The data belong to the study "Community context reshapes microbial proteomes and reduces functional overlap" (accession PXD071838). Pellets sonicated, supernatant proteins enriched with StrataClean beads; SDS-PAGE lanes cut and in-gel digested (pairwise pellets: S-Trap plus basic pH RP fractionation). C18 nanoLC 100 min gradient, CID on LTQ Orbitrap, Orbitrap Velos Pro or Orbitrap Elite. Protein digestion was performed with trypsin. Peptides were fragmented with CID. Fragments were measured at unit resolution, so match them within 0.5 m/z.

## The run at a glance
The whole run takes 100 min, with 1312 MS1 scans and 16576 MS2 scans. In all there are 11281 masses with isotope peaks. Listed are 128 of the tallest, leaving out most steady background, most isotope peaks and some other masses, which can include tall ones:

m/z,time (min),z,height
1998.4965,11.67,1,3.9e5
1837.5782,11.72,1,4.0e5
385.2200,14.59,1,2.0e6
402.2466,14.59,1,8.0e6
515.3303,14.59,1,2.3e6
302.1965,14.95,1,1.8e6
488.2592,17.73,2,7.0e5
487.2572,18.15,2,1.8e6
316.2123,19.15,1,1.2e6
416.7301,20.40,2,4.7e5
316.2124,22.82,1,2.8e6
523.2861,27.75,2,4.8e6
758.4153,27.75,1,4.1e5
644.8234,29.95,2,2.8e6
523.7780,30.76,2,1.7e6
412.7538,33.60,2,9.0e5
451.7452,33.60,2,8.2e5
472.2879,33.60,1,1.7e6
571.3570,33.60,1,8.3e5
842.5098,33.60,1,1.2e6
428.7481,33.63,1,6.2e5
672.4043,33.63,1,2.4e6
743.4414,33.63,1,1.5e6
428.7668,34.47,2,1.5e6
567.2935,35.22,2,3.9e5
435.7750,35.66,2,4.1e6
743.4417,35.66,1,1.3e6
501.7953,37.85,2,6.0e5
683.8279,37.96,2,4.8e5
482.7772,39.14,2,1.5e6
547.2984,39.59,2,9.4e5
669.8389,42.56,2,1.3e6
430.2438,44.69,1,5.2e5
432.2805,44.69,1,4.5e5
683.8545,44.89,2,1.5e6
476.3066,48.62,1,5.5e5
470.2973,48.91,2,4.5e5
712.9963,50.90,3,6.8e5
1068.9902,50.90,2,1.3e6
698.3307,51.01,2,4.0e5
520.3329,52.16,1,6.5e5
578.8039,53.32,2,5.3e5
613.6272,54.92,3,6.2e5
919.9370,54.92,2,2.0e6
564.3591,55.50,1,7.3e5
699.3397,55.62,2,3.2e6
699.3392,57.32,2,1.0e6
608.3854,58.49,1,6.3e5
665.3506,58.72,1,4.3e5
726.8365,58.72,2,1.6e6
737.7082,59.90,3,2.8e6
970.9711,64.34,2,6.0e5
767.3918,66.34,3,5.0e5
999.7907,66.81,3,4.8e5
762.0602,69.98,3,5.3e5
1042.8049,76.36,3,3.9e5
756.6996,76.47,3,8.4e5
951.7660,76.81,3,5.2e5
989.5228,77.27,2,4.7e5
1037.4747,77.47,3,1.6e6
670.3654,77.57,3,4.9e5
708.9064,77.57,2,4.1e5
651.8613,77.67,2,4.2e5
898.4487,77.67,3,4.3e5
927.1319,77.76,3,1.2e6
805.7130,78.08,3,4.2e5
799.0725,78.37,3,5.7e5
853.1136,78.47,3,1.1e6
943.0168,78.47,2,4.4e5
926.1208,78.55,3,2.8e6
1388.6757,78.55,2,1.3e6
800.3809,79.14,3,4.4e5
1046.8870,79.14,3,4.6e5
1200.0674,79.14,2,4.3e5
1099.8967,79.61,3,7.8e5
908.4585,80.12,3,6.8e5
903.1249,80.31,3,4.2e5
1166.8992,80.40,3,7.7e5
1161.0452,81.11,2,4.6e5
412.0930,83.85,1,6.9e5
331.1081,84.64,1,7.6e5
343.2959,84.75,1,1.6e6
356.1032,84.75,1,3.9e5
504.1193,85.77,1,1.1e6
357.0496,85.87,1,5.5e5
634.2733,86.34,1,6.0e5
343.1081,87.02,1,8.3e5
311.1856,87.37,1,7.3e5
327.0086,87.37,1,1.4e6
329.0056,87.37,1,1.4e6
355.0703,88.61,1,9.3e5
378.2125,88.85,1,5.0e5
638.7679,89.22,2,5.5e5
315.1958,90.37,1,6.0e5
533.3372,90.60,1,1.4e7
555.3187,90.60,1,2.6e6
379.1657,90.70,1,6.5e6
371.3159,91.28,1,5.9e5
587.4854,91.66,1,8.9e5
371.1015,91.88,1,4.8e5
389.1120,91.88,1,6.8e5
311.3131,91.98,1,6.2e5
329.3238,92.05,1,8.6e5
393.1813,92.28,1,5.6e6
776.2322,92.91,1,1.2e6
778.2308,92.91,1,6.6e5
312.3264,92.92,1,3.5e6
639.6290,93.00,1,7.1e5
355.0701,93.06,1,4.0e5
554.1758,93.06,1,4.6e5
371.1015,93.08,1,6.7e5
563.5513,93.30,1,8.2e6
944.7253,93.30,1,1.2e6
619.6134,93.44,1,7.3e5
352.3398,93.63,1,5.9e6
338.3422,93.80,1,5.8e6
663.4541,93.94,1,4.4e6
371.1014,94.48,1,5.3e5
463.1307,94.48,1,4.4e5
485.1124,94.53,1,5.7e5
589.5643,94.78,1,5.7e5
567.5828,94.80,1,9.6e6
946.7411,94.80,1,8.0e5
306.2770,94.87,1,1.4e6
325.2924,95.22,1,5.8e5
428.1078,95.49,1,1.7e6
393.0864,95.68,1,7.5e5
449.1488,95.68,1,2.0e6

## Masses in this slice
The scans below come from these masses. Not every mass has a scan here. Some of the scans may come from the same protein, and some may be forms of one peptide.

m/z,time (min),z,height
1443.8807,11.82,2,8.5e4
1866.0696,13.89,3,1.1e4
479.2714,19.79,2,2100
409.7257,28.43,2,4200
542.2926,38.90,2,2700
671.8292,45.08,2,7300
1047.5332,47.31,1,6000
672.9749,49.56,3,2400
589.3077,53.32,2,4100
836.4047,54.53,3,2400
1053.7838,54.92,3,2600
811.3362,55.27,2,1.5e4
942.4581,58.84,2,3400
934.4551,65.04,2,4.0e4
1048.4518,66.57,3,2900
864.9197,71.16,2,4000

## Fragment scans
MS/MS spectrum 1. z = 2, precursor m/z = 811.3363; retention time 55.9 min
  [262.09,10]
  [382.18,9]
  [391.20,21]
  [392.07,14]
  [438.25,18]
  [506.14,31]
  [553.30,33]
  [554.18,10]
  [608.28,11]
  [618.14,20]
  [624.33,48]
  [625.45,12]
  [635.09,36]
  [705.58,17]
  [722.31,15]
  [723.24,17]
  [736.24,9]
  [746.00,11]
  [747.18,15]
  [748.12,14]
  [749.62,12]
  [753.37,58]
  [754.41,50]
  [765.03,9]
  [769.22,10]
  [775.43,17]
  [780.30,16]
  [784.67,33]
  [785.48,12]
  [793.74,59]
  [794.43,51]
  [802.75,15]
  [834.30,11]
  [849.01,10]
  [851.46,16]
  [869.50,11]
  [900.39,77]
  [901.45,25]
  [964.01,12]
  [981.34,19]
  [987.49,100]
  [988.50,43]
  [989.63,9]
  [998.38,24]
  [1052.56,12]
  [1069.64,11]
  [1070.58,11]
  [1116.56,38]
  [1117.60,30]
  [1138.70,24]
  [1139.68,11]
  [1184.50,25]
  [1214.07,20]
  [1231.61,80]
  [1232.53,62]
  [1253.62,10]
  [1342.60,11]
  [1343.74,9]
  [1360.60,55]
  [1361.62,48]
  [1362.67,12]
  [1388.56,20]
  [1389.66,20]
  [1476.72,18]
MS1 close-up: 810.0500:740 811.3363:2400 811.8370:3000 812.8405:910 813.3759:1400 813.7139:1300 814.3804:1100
Interpretation: NFEDESFEAN(deam)GFSK
Conf.: firm, 99%
Lower-ranked matches: none
Ions assigned: {"438.25": "y4", "553.30": "y5", "624.33": "y6", "753.37": "y7", "900.39": "y8", "987.49": "y9", "1116.56": "y10", "1231.61": "y11", "1360.60": "y12", "262.09": "b2", "391.20": "b3", "506.14": "b4", "635.09": "b5", "722.31": "b6", "869.50": "b7", "998.38": "b8", "1184.50": "b10", "1388.56": "b12", "1342.60": "y12-H2O", "618.14": "b5-NH3", "981.34": "b8-NH3", "554.18": "y5 13C", "625.45": "y6 13C", "901.45": "y8 13C", "988.50": "y9 13C", "1117.60": "y10 13C", "1232.53": "y11 13C", "1343.74": "y12-H2O 13C", "1361.62": "y12 13C", "1389.66": "b12 13C"}

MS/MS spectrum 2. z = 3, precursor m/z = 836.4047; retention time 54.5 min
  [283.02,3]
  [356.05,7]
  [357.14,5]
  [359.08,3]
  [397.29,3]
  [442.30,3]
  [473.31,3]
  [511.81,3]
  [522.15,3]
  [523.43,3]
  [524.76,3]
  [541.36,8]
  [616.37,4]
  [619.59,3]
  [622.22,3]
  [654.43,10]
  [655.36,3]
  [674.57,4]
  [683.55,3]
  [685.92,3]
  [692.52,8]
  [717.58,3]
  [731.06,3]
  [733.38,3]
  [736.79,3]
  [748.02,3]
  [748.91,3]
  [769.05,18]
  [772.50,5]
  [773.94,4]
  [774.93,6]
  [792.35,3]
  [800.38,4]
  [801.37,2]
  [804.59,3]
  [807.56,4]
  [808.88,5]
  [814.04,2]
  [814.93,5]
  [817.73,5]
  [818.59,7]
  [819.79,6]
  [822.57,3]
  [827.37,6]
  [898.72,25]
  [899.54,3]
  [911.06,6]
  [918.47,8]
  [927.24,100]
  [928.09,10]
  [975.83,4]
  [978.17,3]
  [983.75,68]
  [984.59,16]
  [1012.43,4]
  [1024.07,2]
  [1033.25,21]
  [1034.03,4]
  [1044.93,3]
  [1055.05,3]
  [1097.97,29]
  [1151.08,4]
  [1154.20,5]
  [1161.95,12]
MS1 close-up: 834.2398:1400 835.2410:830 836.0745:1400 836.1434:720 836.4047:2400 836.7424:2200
Interpretation: ALQEVLGDSVEQ(deam)AGSYQDPDKTR
Conf.: tentative, 40%
Lower-ranked matches: ALQEVLGDSVEQAGSYQDPDKTR at M+1, speculative, 35%; ALQEVLGDSVEQAGSYQ(deam)DPDKTR, speculative, 15%
Ions assigned, assuming the first: {"616.37": "y5", "898.72": "y16++", "927.24": "y17++", "983.75": "y18++", "1033.25": "y19++", "1097.97": "y20++", "1161.95": "y21++", "442.30": "b4", "541.36": "b5", "654.43": "b6", "1012.43": "b10", "769.05": "y21-H2O+++", "655.36": "b6 13C"}

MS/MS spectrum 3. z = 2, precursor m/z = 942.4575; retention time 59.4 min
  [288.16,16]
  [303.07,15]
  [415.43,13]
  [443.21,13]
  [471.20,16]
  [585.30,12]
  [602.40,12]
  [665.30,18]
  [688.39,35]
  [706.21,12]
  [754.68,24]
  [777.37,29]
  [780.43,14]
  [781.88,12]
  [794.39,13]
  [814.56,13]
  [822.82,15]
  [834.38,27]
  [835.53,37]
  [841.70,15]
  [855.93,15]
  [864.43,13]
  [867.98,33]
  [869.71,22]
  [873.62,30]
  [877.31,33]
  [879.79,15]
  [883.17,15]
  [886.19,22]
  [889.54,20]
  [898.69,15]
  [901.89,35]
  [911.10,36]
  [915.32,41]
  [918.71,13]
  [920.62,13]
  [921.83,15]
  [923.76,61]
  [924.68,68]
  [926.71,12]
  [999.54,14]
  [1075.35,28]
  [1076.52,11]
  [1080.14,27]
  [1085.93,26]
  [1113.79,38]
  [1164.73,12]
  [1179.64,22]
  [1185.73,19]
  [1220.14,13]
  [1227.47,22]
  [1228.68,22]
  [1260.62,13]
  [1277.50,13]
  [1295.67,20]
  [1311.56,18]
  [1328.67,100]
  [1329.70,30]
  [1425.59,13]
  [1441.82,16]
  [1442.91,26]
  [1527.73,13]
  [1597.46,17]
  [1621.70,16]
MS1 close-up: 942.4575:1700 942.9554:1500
Interpretation: LSEIITNDYM(ox)VEGDLR
Conf.: firm, 99%
Lower-ranked matches: none
Ions assigned: {"288.16": "y2", "688.39": "y6", "835.53": "y7", "1113.79": "y9", "1227.47": "y10", "1328.67": "y11", "1441.82": "y12", "886.19": "y15++", "443.21": "b4", "1295.67": "b11", "1311.56": "y11-NH3", "1179.64": "b10-NH3", "415.43": "a4", "1329.70": "y11 13C"}

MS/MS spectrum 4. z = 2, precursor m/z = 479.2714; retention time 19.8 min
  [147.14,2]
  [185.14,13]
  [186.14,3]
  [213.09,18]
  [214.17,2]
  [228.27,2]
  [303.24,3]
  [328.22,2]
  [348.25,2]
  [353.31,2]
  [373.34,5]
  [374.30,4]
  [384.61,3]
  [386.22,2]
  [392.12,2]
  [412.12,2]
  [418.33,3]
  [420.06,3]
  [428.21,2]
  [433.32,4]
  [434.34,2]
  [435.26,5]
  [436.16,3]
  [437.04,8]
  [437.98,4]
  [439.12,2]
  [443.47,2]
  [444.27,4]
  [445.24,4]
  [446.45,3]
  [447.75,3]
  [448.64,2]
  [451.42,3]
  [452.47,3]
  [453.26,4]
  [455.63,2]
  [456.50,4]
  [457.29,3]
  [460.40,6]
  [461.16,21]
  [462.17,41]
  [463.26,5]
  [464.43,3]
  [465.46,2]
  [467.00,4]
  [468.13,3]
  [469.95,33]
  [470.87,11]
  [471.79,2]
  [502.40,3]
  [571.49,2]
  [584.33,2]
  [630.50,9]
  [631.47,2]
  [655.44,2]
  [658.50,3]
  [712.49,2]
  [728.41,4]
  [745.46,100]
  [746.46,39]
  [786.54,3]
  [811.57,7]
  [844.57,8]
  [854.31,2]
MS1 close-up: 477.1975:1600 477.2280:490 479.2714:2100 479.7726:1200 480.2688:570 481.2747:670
Interpretation: LVDQQAGVK
Conf.: firm, 99%
Lower-ranked matches: none
Ions assigned: {"147.14": "y1", "303.24": "y3", "502.40": "y5", "630.50": "y6", "745.46": "y7", "373.34": "y7++", "844.57": "y8", "213.09": "b2", "456.50": "b4", "655.44": "b6", "712.49": "b7", "811.57": "b8", "185.14": "a2", "469.95": "parent-H2O++", "631.47": "y6 13C", "746.46": "y7 13C"}

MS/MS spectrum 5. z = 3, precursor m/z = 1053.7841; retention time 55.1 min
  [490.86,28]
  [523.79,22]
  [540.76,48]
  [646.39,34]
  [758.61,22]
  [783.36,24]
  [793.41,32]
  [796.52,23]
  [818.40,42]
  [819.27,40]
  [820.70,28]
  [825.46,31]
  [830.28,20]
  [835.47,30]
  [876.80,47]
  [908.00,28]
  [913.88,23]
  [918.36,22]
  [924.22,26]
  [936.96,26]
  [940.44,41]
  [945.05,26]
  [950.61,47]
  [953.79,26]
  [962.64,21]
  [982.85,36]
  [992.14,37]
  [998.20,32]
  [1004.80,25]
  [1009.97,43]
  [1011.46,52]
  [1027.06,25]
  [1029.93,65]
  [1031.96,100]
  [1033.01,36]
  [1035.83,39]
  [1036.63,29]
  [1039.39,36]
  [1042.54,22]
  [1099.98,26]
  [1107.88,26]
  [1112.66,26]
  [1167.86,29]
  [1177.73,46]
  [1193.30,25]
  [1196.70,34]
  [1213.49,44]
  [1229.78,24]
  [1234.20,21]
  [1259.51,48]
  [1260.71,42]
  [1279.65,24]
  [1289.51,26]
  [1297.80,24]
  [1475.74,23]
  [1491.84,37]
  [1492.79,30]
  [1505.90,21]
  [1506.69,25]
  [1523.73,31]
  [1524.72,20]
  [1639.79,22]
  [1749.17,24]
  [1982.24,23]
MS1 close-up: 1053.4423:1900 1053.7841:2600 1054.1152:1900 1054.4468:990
Interpretation: VDHTDAENPVVTDEITYM(ox)TADEEDNYR at M+1
Conf.: good, 85%
Lower-ranked matches: none
Ions assigned: {"825.46": "y6", "940.44": "y7", "1011.46": "y8", "1112.66": "y9", "1259.51": "y10", "1523.73": "y12", "1177.73": "b11", "818.40": "b15++", "950.61": "b17++", "1167.86": "b21++", "1506.69": "y12-NH3", "1524.72": "y12 13C"}

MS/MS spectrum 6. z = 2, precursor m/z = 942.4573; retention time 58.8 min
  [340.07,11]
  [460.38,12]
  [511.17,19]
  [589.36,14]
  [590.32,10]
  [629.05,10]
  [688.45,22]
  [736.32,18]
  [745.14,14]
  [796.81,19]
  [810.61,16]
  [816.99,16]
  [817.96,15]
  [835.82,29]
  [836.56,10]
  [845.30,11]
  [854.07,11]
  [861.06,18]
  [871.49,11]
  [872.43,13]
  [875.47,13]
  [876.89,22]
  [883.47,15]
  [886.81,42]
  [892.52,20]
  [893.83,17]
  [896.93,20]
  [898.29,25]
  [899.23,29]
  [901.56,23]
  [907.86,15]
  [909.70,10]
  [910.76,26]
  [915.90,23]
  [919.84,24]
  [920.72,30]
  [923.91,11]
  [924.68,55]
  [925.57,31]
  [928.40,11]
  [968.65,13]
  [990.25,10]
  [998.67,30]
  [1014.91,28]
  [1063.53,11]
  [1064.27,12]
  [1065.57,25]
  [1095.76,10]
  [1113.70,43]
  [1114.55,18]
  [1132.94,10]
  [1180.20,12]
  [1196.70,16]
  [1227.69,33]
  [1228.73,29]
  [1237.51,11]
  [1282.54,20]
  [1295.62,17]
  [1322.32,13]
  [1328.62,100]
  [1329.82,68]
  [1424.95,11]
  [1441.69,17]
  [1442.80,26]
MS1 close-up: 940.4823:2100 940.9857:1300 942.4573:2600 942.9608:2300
The same precursor as scan 3. The peaks in common include that scan's b11, y6, y7, y9, y10, y11 and y12.
Interpretation: LSEIITNDYM(ox)VEGDLR
Conf.: firm, 99%
Lower-ranked matches: none
Ions assigned: {"460.38": "y4", "589.36": "y5", "688.45": "y6", "835.82": "y7", "998.67": "y8", "1113.70": "y9", "1227.69": "y10", "1328.62": "y11", "1441.69": "y12", "886.81": "b8", "1196.70": "b10", "1295.62": "b11", "1424.95": "b12", "1114.55": "y9 13C", "1228.73": "y10 13C", "1329.82": "y11 13C"}

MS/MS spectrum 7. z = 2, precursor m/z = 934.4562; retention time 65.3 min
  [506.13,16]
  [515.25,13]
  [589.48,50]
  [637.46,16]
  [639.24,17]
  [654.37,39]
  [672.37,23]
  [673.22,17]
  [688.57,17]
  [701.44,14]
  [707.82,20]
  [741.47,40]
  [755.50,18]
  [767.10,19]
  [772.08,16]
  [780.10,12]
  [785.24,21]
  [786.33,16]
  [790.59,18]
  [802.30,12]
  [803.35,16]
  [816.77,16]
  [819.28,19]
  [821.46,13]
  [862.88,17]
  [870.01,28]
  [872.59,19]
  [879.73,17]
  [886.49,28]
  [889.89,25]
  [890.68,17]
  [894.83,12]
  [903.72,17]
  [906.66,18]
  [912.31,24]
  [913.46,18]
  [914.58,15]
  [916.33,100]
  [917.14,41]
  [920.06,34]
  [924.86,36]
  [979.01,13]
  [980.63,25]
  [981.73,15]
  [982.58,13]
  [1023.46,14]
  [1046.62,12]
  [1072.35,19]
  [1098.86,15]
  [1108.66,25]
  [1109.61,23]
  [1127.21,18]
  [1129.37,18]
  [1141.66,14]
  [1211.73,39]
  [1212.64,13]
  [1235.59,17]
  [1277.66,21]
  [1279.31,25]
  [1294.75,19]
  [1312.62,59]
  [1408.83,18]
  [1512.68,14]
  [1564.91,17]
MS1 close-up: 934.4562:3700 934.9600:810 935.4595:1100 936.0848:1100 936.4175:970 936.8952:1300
Against scan 6, this peptide measures about 16.00 Da lighter. Shared peaks include scan 6's b8, y5 and y6. Moved by the same mass: scan 6's b12 to 1408.83, y10 to 1211.73, y11 to 1312.62.
Interpretation: LSEIITNDYMVEGDLR
Conf.: good, 90%
Lower-ranked matches: none
Ions assigned: {"589.48": "y5", "688.57": "y6", "819.28": "y7", "1211.73": "y10", "1312.62": "y11", "886.49": "b8", "1408.83": "b12", "1212.64": "y10 13C"}

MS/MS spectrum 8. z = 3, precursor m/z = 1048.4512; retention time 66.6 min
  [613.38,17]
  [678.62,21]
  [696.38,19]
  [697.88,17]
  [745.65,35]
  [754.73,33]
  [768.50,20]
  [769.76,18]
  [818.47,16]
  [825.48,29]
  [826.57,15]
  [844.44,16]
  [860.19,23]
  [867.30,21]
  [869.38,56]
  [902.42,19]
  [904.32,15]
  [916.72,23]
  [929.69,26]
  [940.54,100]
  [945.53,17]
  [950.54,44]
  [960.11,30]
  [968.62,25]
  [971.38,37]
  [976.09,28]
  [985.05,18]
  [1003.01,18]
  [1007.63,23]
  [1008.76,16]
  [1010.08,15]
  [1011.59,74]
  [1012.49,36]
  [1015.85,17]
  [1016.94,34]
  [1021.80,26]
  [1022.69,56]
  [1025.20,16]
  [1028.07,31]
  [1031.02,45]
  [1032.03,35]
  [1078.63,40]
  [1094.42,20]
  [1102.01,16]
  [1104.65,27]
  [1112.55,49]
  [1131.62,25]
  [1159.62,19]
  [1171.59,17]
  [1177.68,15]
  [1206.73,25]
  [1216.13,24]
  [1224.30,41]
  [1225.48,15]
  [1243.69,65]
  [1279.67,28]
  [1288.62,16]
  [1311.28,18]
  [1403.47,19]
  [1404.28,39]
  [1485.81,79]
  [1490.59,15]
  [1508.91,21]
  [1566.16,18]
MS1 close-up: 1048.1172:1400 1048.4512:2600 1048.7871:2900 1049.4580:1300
Interpretation: VDHTDAENPVVTDEITYMTADEEDNYR at M+1
Conf.: good, 90%
Lower-ranked matches: none
Ions assigned: {"696.38": "y5", "825.48": "y6", "940.54": "y7", "1011.59": "y8", "1112.55": "y9", "1243.69": "y10", "754.73": "y12++", "768.50": "b7", "1078.63": "b10", "1177.68": "b11", "818.47": "b15++", "869.38": "b16++", "950.54": "b17++", "1102.01": "b20++", "1224.30": "b22++", "1403.47": "b25++", "860.19": "b16-H2O++", "1159.62": "b21++ or b11-H2O", "826.57": "y6 13C", "1012.49": "y8 13C"}

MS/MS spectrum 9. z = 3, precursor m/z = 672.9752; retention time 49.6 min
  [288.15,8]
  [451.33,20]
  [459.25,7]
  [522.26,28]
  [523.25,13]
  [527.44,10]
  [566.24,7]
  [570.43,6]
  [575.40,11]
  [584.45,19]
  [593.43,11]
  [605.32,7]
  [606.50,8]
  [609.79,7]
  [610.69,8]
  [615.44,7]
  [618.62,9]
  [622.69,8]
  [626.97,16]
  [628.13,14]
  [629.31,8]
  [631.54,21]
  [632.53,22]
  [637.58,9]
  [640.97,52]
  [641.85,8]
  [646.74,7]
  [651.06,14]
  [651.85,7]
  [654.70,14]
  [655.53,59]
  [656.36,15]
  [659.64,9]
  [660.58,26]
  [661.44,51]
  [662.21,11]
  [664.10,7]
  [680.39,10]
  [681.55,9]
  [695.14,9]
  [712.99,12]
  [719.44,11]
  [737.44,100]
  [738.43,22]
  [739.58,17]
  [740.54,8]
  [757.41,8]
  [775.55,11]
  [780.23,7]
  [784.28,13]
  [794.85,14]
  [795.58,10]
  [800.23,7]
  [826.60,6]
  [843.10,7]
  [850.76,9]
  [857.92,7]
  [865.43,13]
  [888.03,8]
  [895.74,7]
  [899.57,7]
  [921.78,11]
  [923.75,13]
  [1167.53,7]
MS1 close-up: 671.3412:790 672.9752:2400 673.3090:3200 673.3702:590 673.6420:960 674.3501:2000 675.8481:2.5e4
Interpretation: EAKDDSEYDNLGSAAYLR
Conf.: firm, 99%
Lower-ranked matches: none
Ions assigned: {"451.33": "y3", "522.26": "y4", "593.43": "y5", "680.39": "y6", "737.44": "y7", "527.44": "b9++", "1167.53": "b10", "584.45": "b10++", "640.97": "b11++", "712.99": "b13++", "865.43": "b16++", "719.44": "y7-H2O", "757.41": "b7-H2O", "575.40": "y5-H2O or b10-H2O++", "523.25": "y4 13C", "738.43": "y7 13C"}

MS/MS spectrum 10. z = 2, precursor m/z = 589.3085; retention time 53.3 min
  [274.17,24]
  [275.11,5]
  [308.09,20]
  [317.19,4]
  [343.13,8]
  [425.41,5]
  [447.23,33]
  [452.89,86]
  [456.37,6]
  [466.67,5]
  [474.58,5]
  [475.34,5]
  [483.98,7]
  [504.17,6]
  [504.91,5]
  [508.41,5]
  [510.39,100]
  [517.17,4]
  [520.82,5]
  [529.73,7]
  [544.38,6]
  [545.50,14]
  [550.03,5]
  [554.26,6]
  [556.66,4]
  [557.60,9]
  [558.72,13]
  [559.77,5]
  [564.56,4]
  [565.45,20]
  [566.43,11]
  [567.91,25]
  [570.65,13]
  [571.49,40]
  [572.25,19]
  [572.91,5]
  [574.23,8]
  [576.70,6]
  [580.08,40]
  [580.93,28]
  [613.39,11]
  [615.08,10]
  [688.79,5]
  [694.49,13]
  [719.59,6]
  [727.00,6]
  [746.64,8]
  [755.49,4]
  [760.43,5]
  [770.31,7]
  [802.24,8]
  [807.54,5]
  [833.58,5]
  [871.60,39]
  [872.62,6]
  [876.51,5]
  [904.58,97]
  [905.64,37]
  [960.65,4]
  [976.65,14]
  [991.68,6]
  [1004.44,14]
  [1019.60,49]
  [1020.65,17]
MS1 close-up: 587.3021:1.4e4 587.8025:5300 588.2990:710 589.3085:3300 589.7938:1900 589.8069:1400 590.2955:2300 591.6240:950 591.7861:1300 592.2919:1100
Interpretation: SADPLEFTVAK
Conf.: firm, 99%
Lower-ranked matches: none
Ions assigned: {"317.19": "y3", "565.45": "y5", "694.49": "y6", "807.54": "y7", "904.58": "y8", "452.89": "y8++", "1019.60": "y9", "510.39": "y9++", "274.17": "b3", "613.39": "b6", "760.43": "b7", "960.65": "b9", "580.08": "parent-H2O++", "905.64": "y8 13C", "1020.65": "y9 13C"}

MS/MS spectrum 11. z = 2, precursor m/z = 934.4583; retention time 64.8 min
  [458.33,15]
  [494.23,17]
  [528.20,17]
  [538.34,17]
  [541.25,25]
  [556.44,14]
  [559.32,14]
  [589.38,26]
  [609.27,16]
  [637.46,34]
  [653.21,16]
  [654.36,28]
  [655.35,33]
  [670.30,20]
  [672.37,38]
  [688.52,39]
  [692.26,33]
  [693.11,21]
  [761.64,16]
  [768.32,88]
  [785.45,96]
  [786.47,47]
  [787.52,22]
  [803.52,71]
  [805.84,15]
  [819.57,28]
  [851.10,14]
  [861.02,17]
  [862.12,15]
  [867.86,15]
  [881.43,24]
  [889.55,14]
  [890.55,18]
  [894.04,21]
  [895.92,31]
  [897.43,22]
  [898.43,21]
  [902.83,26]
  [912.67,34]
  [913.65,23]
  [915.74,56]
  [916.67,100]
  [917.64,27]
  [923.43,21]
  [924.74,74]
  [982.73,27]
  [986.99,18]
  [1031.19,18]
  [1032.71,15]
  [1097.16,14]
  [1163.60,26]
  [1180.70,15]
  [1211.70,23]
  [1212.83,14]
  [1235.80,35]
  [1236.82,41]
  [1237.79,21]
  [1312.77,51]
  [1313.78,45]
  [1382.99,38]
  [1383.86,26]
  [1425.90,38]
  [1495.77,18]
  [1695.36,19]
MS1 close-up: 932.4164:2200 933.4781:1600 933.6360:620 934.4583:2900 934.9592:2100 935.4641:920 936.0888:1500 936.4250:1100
The same precursor as scan 7. Recurring here: that scan's y5, y6, y7, y10 and y11.
Interpretation: LSEIITNDYMVEGDLR
Conf.: firm, 99%
Lower-ranked matches: none
Ions assigned: {"589.38": "y5", "688.52": "y6", "819.57": "y7", "982.73": "y8", "1211.70": "y10", "1312.77": "y11", "1425.90": "y12", "556.44": "b5", "1180.70": "b10", "1032.71": "b9-NH3", "1163.60": "b10-NH3", "1212.83": "y10 13C", "1313.78": "y11 13C"}

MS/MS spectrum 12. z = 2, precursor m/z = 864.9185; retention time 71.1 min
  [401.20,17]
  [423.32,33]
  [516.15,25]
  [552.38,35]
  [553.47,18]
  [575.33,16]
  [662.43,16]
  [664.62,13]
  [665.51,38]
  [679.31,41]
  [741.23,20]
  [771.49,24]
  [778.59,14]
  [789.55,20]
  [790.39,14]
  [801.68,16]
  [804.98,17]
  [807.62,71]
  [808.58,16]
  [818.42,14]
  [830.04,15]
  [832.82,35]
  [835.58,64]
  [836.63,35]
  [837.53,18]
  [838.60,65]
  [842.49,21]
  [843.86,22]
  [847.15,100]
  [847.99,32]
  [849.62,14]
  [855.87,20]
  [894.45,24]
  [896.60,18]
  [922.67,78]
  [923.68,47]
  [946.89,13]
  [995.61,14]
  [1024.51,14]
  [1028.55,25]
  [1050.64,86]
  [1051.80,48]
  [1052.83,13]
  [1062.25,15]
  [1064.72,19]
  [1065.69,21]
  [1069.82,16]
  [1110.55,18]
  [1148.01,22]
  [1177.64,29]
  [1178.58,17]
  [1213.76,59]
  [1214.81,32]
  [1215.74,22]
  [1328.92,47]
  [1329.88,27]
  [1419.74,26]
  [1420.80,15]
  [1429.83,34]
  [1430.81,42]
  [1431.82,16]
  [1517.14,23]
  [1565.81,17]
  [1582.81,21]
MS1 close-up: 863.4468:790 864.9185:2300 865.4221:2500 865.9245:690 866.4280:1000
Interpretation: DPSTDYQSGLLELYK
Conf.: firm, 99%
Lower-ranked matches: none
Ions assigned: {"423.32": "y3", "552.38": "y4", "665.51": "y5", "778.59": "y6", "835.58": "y7", "922.67": "y8", "1050.64": "y9", "1213.76": "y10", "1328.92": "y11", "1429.83": "y12", "807.62": "y14++", "401.20": "b4", "516.15": "b5", "679.31": "b6", "894.45": "b8", "1177.64": "b11", "1419.74": "b13", "1582.81": "b14", "1565.81": "b14-NH3", "855.87": "parent-H2O++", "836.63": "y7 13C", "923.68": "y8 13C", "1051.80": "y9 13C", "1178.58": "b11 13C", "1214.81": "y10 13C", "1329.88": "y11 13C", "1420.80": "b13 13C"}

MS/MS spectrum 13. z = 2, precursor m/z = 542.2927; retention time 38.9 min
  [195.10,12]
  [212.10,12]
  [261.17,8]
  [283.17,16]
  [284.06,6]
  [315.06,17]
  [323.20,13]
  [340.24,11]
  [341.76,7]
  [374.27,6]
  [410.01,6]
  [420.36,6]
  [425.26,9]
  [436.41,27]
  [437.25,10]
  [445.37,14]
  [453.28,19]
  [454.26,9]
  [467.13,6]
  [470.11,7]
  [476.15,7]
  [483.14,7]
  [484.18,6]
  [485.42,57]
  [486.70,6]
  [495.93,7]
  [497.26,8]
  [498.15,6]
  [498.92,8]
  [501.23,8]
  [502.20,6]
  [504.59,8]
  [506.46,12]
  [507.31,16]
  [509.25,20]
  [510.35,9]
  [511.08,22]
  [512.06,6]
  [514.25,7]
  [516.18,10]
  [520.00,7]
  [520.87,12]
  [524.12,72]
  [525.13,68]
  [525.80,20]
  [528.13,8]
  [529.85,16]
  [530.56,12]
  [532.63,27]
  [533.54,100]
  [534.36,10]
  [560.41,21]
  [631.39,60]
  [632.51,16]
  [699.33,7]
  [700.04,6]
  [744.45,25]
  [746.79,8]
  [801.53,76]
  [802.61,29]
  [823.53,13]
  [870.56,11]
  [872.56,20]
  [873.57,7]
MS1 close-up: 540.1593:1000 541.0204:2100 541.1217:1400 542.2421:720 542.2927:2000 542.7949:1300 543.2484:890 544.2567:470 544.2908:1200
Interpretation: NPAGIADALNK
Conf.: firm, 99%
Lower-ranked matches: none
Ions assigned: {"261.17": "y2", "374.27": "y3", "445.37": "y4", "560.41": "y5", "631.39": "y6", "744.45": "y7", "801.53": "y8", "872.56": "y9", "485.42": "y10++", "212.10": "b2", "283.17": "b3", "340.24": "b4", "453.28": "b5", "823.53": "b9", "195.10": "b2-NH3", "323.20": "b4-NH3", "507.31": "b6-NH3", "533.54": "parent-H2O++", "632.51": "y6 13C", "802.61": "y8 13C", "873.57": "y9 13C"}

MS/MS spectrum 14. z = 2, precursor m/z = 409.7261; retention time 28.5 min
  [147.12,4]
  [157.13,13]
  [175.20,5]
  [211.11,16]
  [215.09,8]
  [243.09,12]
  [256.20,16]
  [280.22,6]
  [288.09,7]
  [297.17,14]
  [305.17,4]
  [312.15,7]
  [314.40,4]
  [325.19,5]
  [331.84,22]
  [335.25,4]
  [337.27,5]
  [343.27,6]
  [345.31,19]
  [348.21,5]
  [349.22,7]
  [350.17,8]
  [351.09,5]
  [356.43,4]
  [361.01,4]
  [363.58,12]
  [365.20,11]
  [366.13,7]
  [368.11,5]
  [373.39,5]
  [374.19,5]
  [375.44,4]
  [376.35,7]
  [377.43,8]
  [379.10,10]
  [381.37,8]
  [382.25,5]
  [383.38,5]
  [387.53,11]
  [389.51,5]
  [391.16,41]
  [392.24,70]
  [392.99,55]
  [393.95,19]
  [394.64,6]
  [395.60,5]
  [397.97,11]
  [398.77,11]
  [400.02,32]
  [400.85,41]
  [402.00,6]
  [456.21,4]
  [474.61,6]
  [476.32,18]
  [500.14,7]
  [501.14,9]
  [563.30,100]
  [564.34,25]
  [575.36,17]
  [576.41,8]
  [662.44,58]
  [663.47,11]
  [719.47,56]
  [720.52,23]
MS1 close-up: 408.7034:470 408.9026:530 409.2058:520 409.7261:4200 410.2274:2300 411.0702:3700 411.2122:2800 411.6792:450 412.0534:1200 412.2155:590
Interpretation: no confident match

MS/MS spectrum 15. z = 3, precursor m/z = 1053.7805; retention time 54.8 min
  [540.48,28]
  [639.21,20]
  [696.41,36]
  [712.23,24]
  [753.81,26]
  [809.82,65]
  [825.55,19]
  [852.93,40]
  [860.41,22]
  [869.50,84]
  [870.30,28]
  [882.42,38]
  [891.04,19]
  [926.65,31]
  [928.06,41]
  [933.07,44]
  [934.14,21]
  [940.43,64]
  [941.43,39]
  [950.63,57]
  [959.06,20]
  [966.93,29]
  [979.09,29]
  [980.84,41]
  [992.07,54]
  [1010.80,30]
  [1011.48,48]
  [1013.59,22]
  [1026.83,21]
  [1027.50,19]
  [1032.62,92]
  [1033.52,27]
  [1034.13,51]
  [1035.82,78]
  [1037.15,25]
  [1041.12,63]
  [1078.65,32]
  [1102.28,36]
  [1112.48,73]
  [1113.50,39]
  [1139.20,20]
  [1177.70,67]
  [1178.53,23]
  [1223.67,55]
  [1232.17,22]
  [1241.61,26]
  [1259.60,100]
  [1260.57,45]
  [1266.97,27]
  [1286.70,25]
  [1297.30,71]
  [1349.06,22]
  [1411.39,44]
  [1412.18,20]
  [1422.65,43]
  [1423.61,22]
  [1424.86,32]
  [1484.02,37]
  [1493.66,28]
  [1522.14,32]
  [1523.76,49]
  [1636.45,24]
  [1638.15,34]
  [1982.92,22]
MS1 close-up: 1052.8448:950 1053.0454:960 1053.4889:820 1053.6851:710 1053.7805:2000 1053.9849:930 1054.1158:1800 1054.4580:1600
Interpretation: VDHTDAENPVVTDEITYM(ox)TADEEDNYR at M+1
Conf.: speculative, 35%
Lower-ranked matches: VDHTDAEN(deam)PVVTDEITYM(ox)TADEEDNYR, speculative, 10%
Ions assigned, assuming the first: {"696.41": "y5", "825.55": "y6", "940.43": "y7", "1011.48": "y8", "1112.48": "y9", "1259.60": "y10", "1422.65": "y11", "1523.76": "y12", "1041.12": "y17++", "1139.20": "y19++", "882.42": "b8", "1078.65": "b10", "1177.70": "b11", "950.63": "b17++", "1232.17": "b22++", "1411.39": "b25++", "1241.61": "y10-H2O", "941.43": "y7 13C", "1113.50": "y9 13C", "1178.53": "b11 13C", "1260.57": "y10 13C", "1423.61": "y11 13C"}

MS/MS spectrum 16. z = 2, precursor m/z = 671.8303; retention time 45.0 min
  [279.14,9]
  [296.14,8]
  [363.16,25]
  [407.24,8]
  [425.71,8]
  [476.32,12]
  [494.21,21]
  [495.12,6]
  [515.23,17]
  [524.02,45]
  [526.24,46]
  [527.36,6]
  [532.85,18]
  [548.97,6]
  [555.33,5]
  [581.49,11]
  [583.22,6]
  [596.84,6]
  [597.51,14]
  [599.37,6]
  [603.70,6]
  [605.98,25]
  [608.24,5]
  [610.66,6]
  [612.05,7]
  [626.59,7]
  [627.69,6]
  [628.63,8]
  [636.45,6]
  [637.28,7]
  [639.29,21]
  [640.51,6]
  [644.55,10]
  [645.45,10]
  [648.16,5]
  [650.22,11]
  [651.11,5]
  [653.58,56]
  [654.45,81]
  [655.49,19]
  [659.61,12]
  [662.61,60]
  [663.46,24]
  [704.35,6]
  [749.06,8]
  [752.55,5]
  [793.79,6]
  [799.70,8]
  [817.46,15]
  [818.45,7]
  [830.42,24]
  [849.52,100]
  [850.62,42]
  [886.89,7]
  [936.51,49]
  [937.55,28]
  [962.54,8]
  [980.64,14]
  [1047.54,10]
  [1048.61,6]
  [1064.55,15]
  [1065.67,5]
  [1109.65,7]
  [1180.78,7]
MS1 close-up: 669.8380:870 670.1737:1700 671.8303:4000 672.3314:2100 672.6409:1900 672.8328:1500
Interpretation: YDQSPLLYSEK
Conf.: firm, 99%
Lower-ranked matches: none
Ions assigned: {"363.16": "y3", "526.24": "y4", "639.29": "y5", "752.55": "y6", "849.52": "y7", "936.51": "y8", "1064.55": "y9", "532.85": "y9++", "279.14": "b2", "407.24": "b3", "494.21": "b4", "704.35": "b6", "817.46": "b7", "1047.54": "y9-NH3", "524.02": "y9-H2O++", "581.49": "y10-H2O++", "476.32": "b4-H2O", "962.54": "b8-H2O", "662.61": "parent-H2O++", "495.12": "b4 13C", "527.36": "y4 13C", "818.45": "b7 13C", "850.62": "y7 13C", "937.55": "y8 13C", "1048.61": "y9-NH3 13C", "1065.67": "y9 13C"}

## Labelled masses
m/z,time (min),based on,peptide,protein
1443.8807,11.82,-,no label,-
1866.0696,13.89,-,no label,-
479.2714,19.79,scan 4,LVDQQAGVK,DNA topoisomerase (A0A1M5PK89)
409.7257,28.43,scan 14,no label,-
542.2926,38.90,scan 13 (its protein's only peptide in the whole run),NPAGIADALNK,alaS (rests on one peptide)
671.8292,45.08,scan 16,YDQSPLLYSEK,DNA topoisomerase (A0A1M5PK89)
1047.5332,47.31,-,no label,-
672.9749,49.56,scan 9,EAKDDSEYDNLGSAAYLR,DNA topoisomerase (A0A1M5PK89)
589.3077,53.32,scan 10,SADPLEFTVAK,DNA topoisomerase (A0A1M5PK89)
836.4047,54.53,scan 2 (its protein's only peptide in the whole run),ALQEVLGDSVEQ(deam)AGSYQDPDKTR (modification uncertain),alaS (rests on one peptide)
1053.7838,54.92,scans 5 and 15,VDHTDAENPVVTDEITYM(ox)TADEEDNYR at M+1,rpoB
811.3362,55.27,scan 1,NFEDESFEAN(deam)GFSK,rpoB
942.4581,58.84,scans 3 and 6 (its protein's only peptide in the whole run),LSEIITNDYM(ox)VEGDLR,rpsM (rests on one peptide)
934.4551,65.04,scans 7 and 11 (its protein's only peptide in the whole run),LSEIITNDYMVEGDLR,rpsM (rests on one peptide)
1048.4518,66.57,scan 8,VDHTDAENPVVTDEITYMTADEEDNYR at M+1,rpoB
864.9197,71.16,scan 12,DPSTDYQSGLLELYK,rpoB

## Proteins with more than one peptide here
- Scans 1, 5, 8 and 12: 3 peptides of DNA-directed RNA polymerase subunit beta (rpoB, A0A1M5ZRY5, Butyrivibrio fibrisolvens). These scans cover residues 228-242, 577-603 and 1238-1251 of its 1289 residues. Scan 15 may belong here too.
- Scans 2 and 13: 2 peptides of Alanine--tRNA ligase (alaS, A0A1M5ZIY5, Butyrivibrio fibrisolvens). These scans cover residues 580-602 and 864-874 of its 884 residues.
- Scans 4, 9, 10 and 16: 4 peptides of DNA topoisomerase (SAMN02745229_00016, A0A1M5PK89, Butyrivibrio fibrisolvens). These scans cover residues 121-129, 152-169, 257-267 and 285-295 of its 708 residues.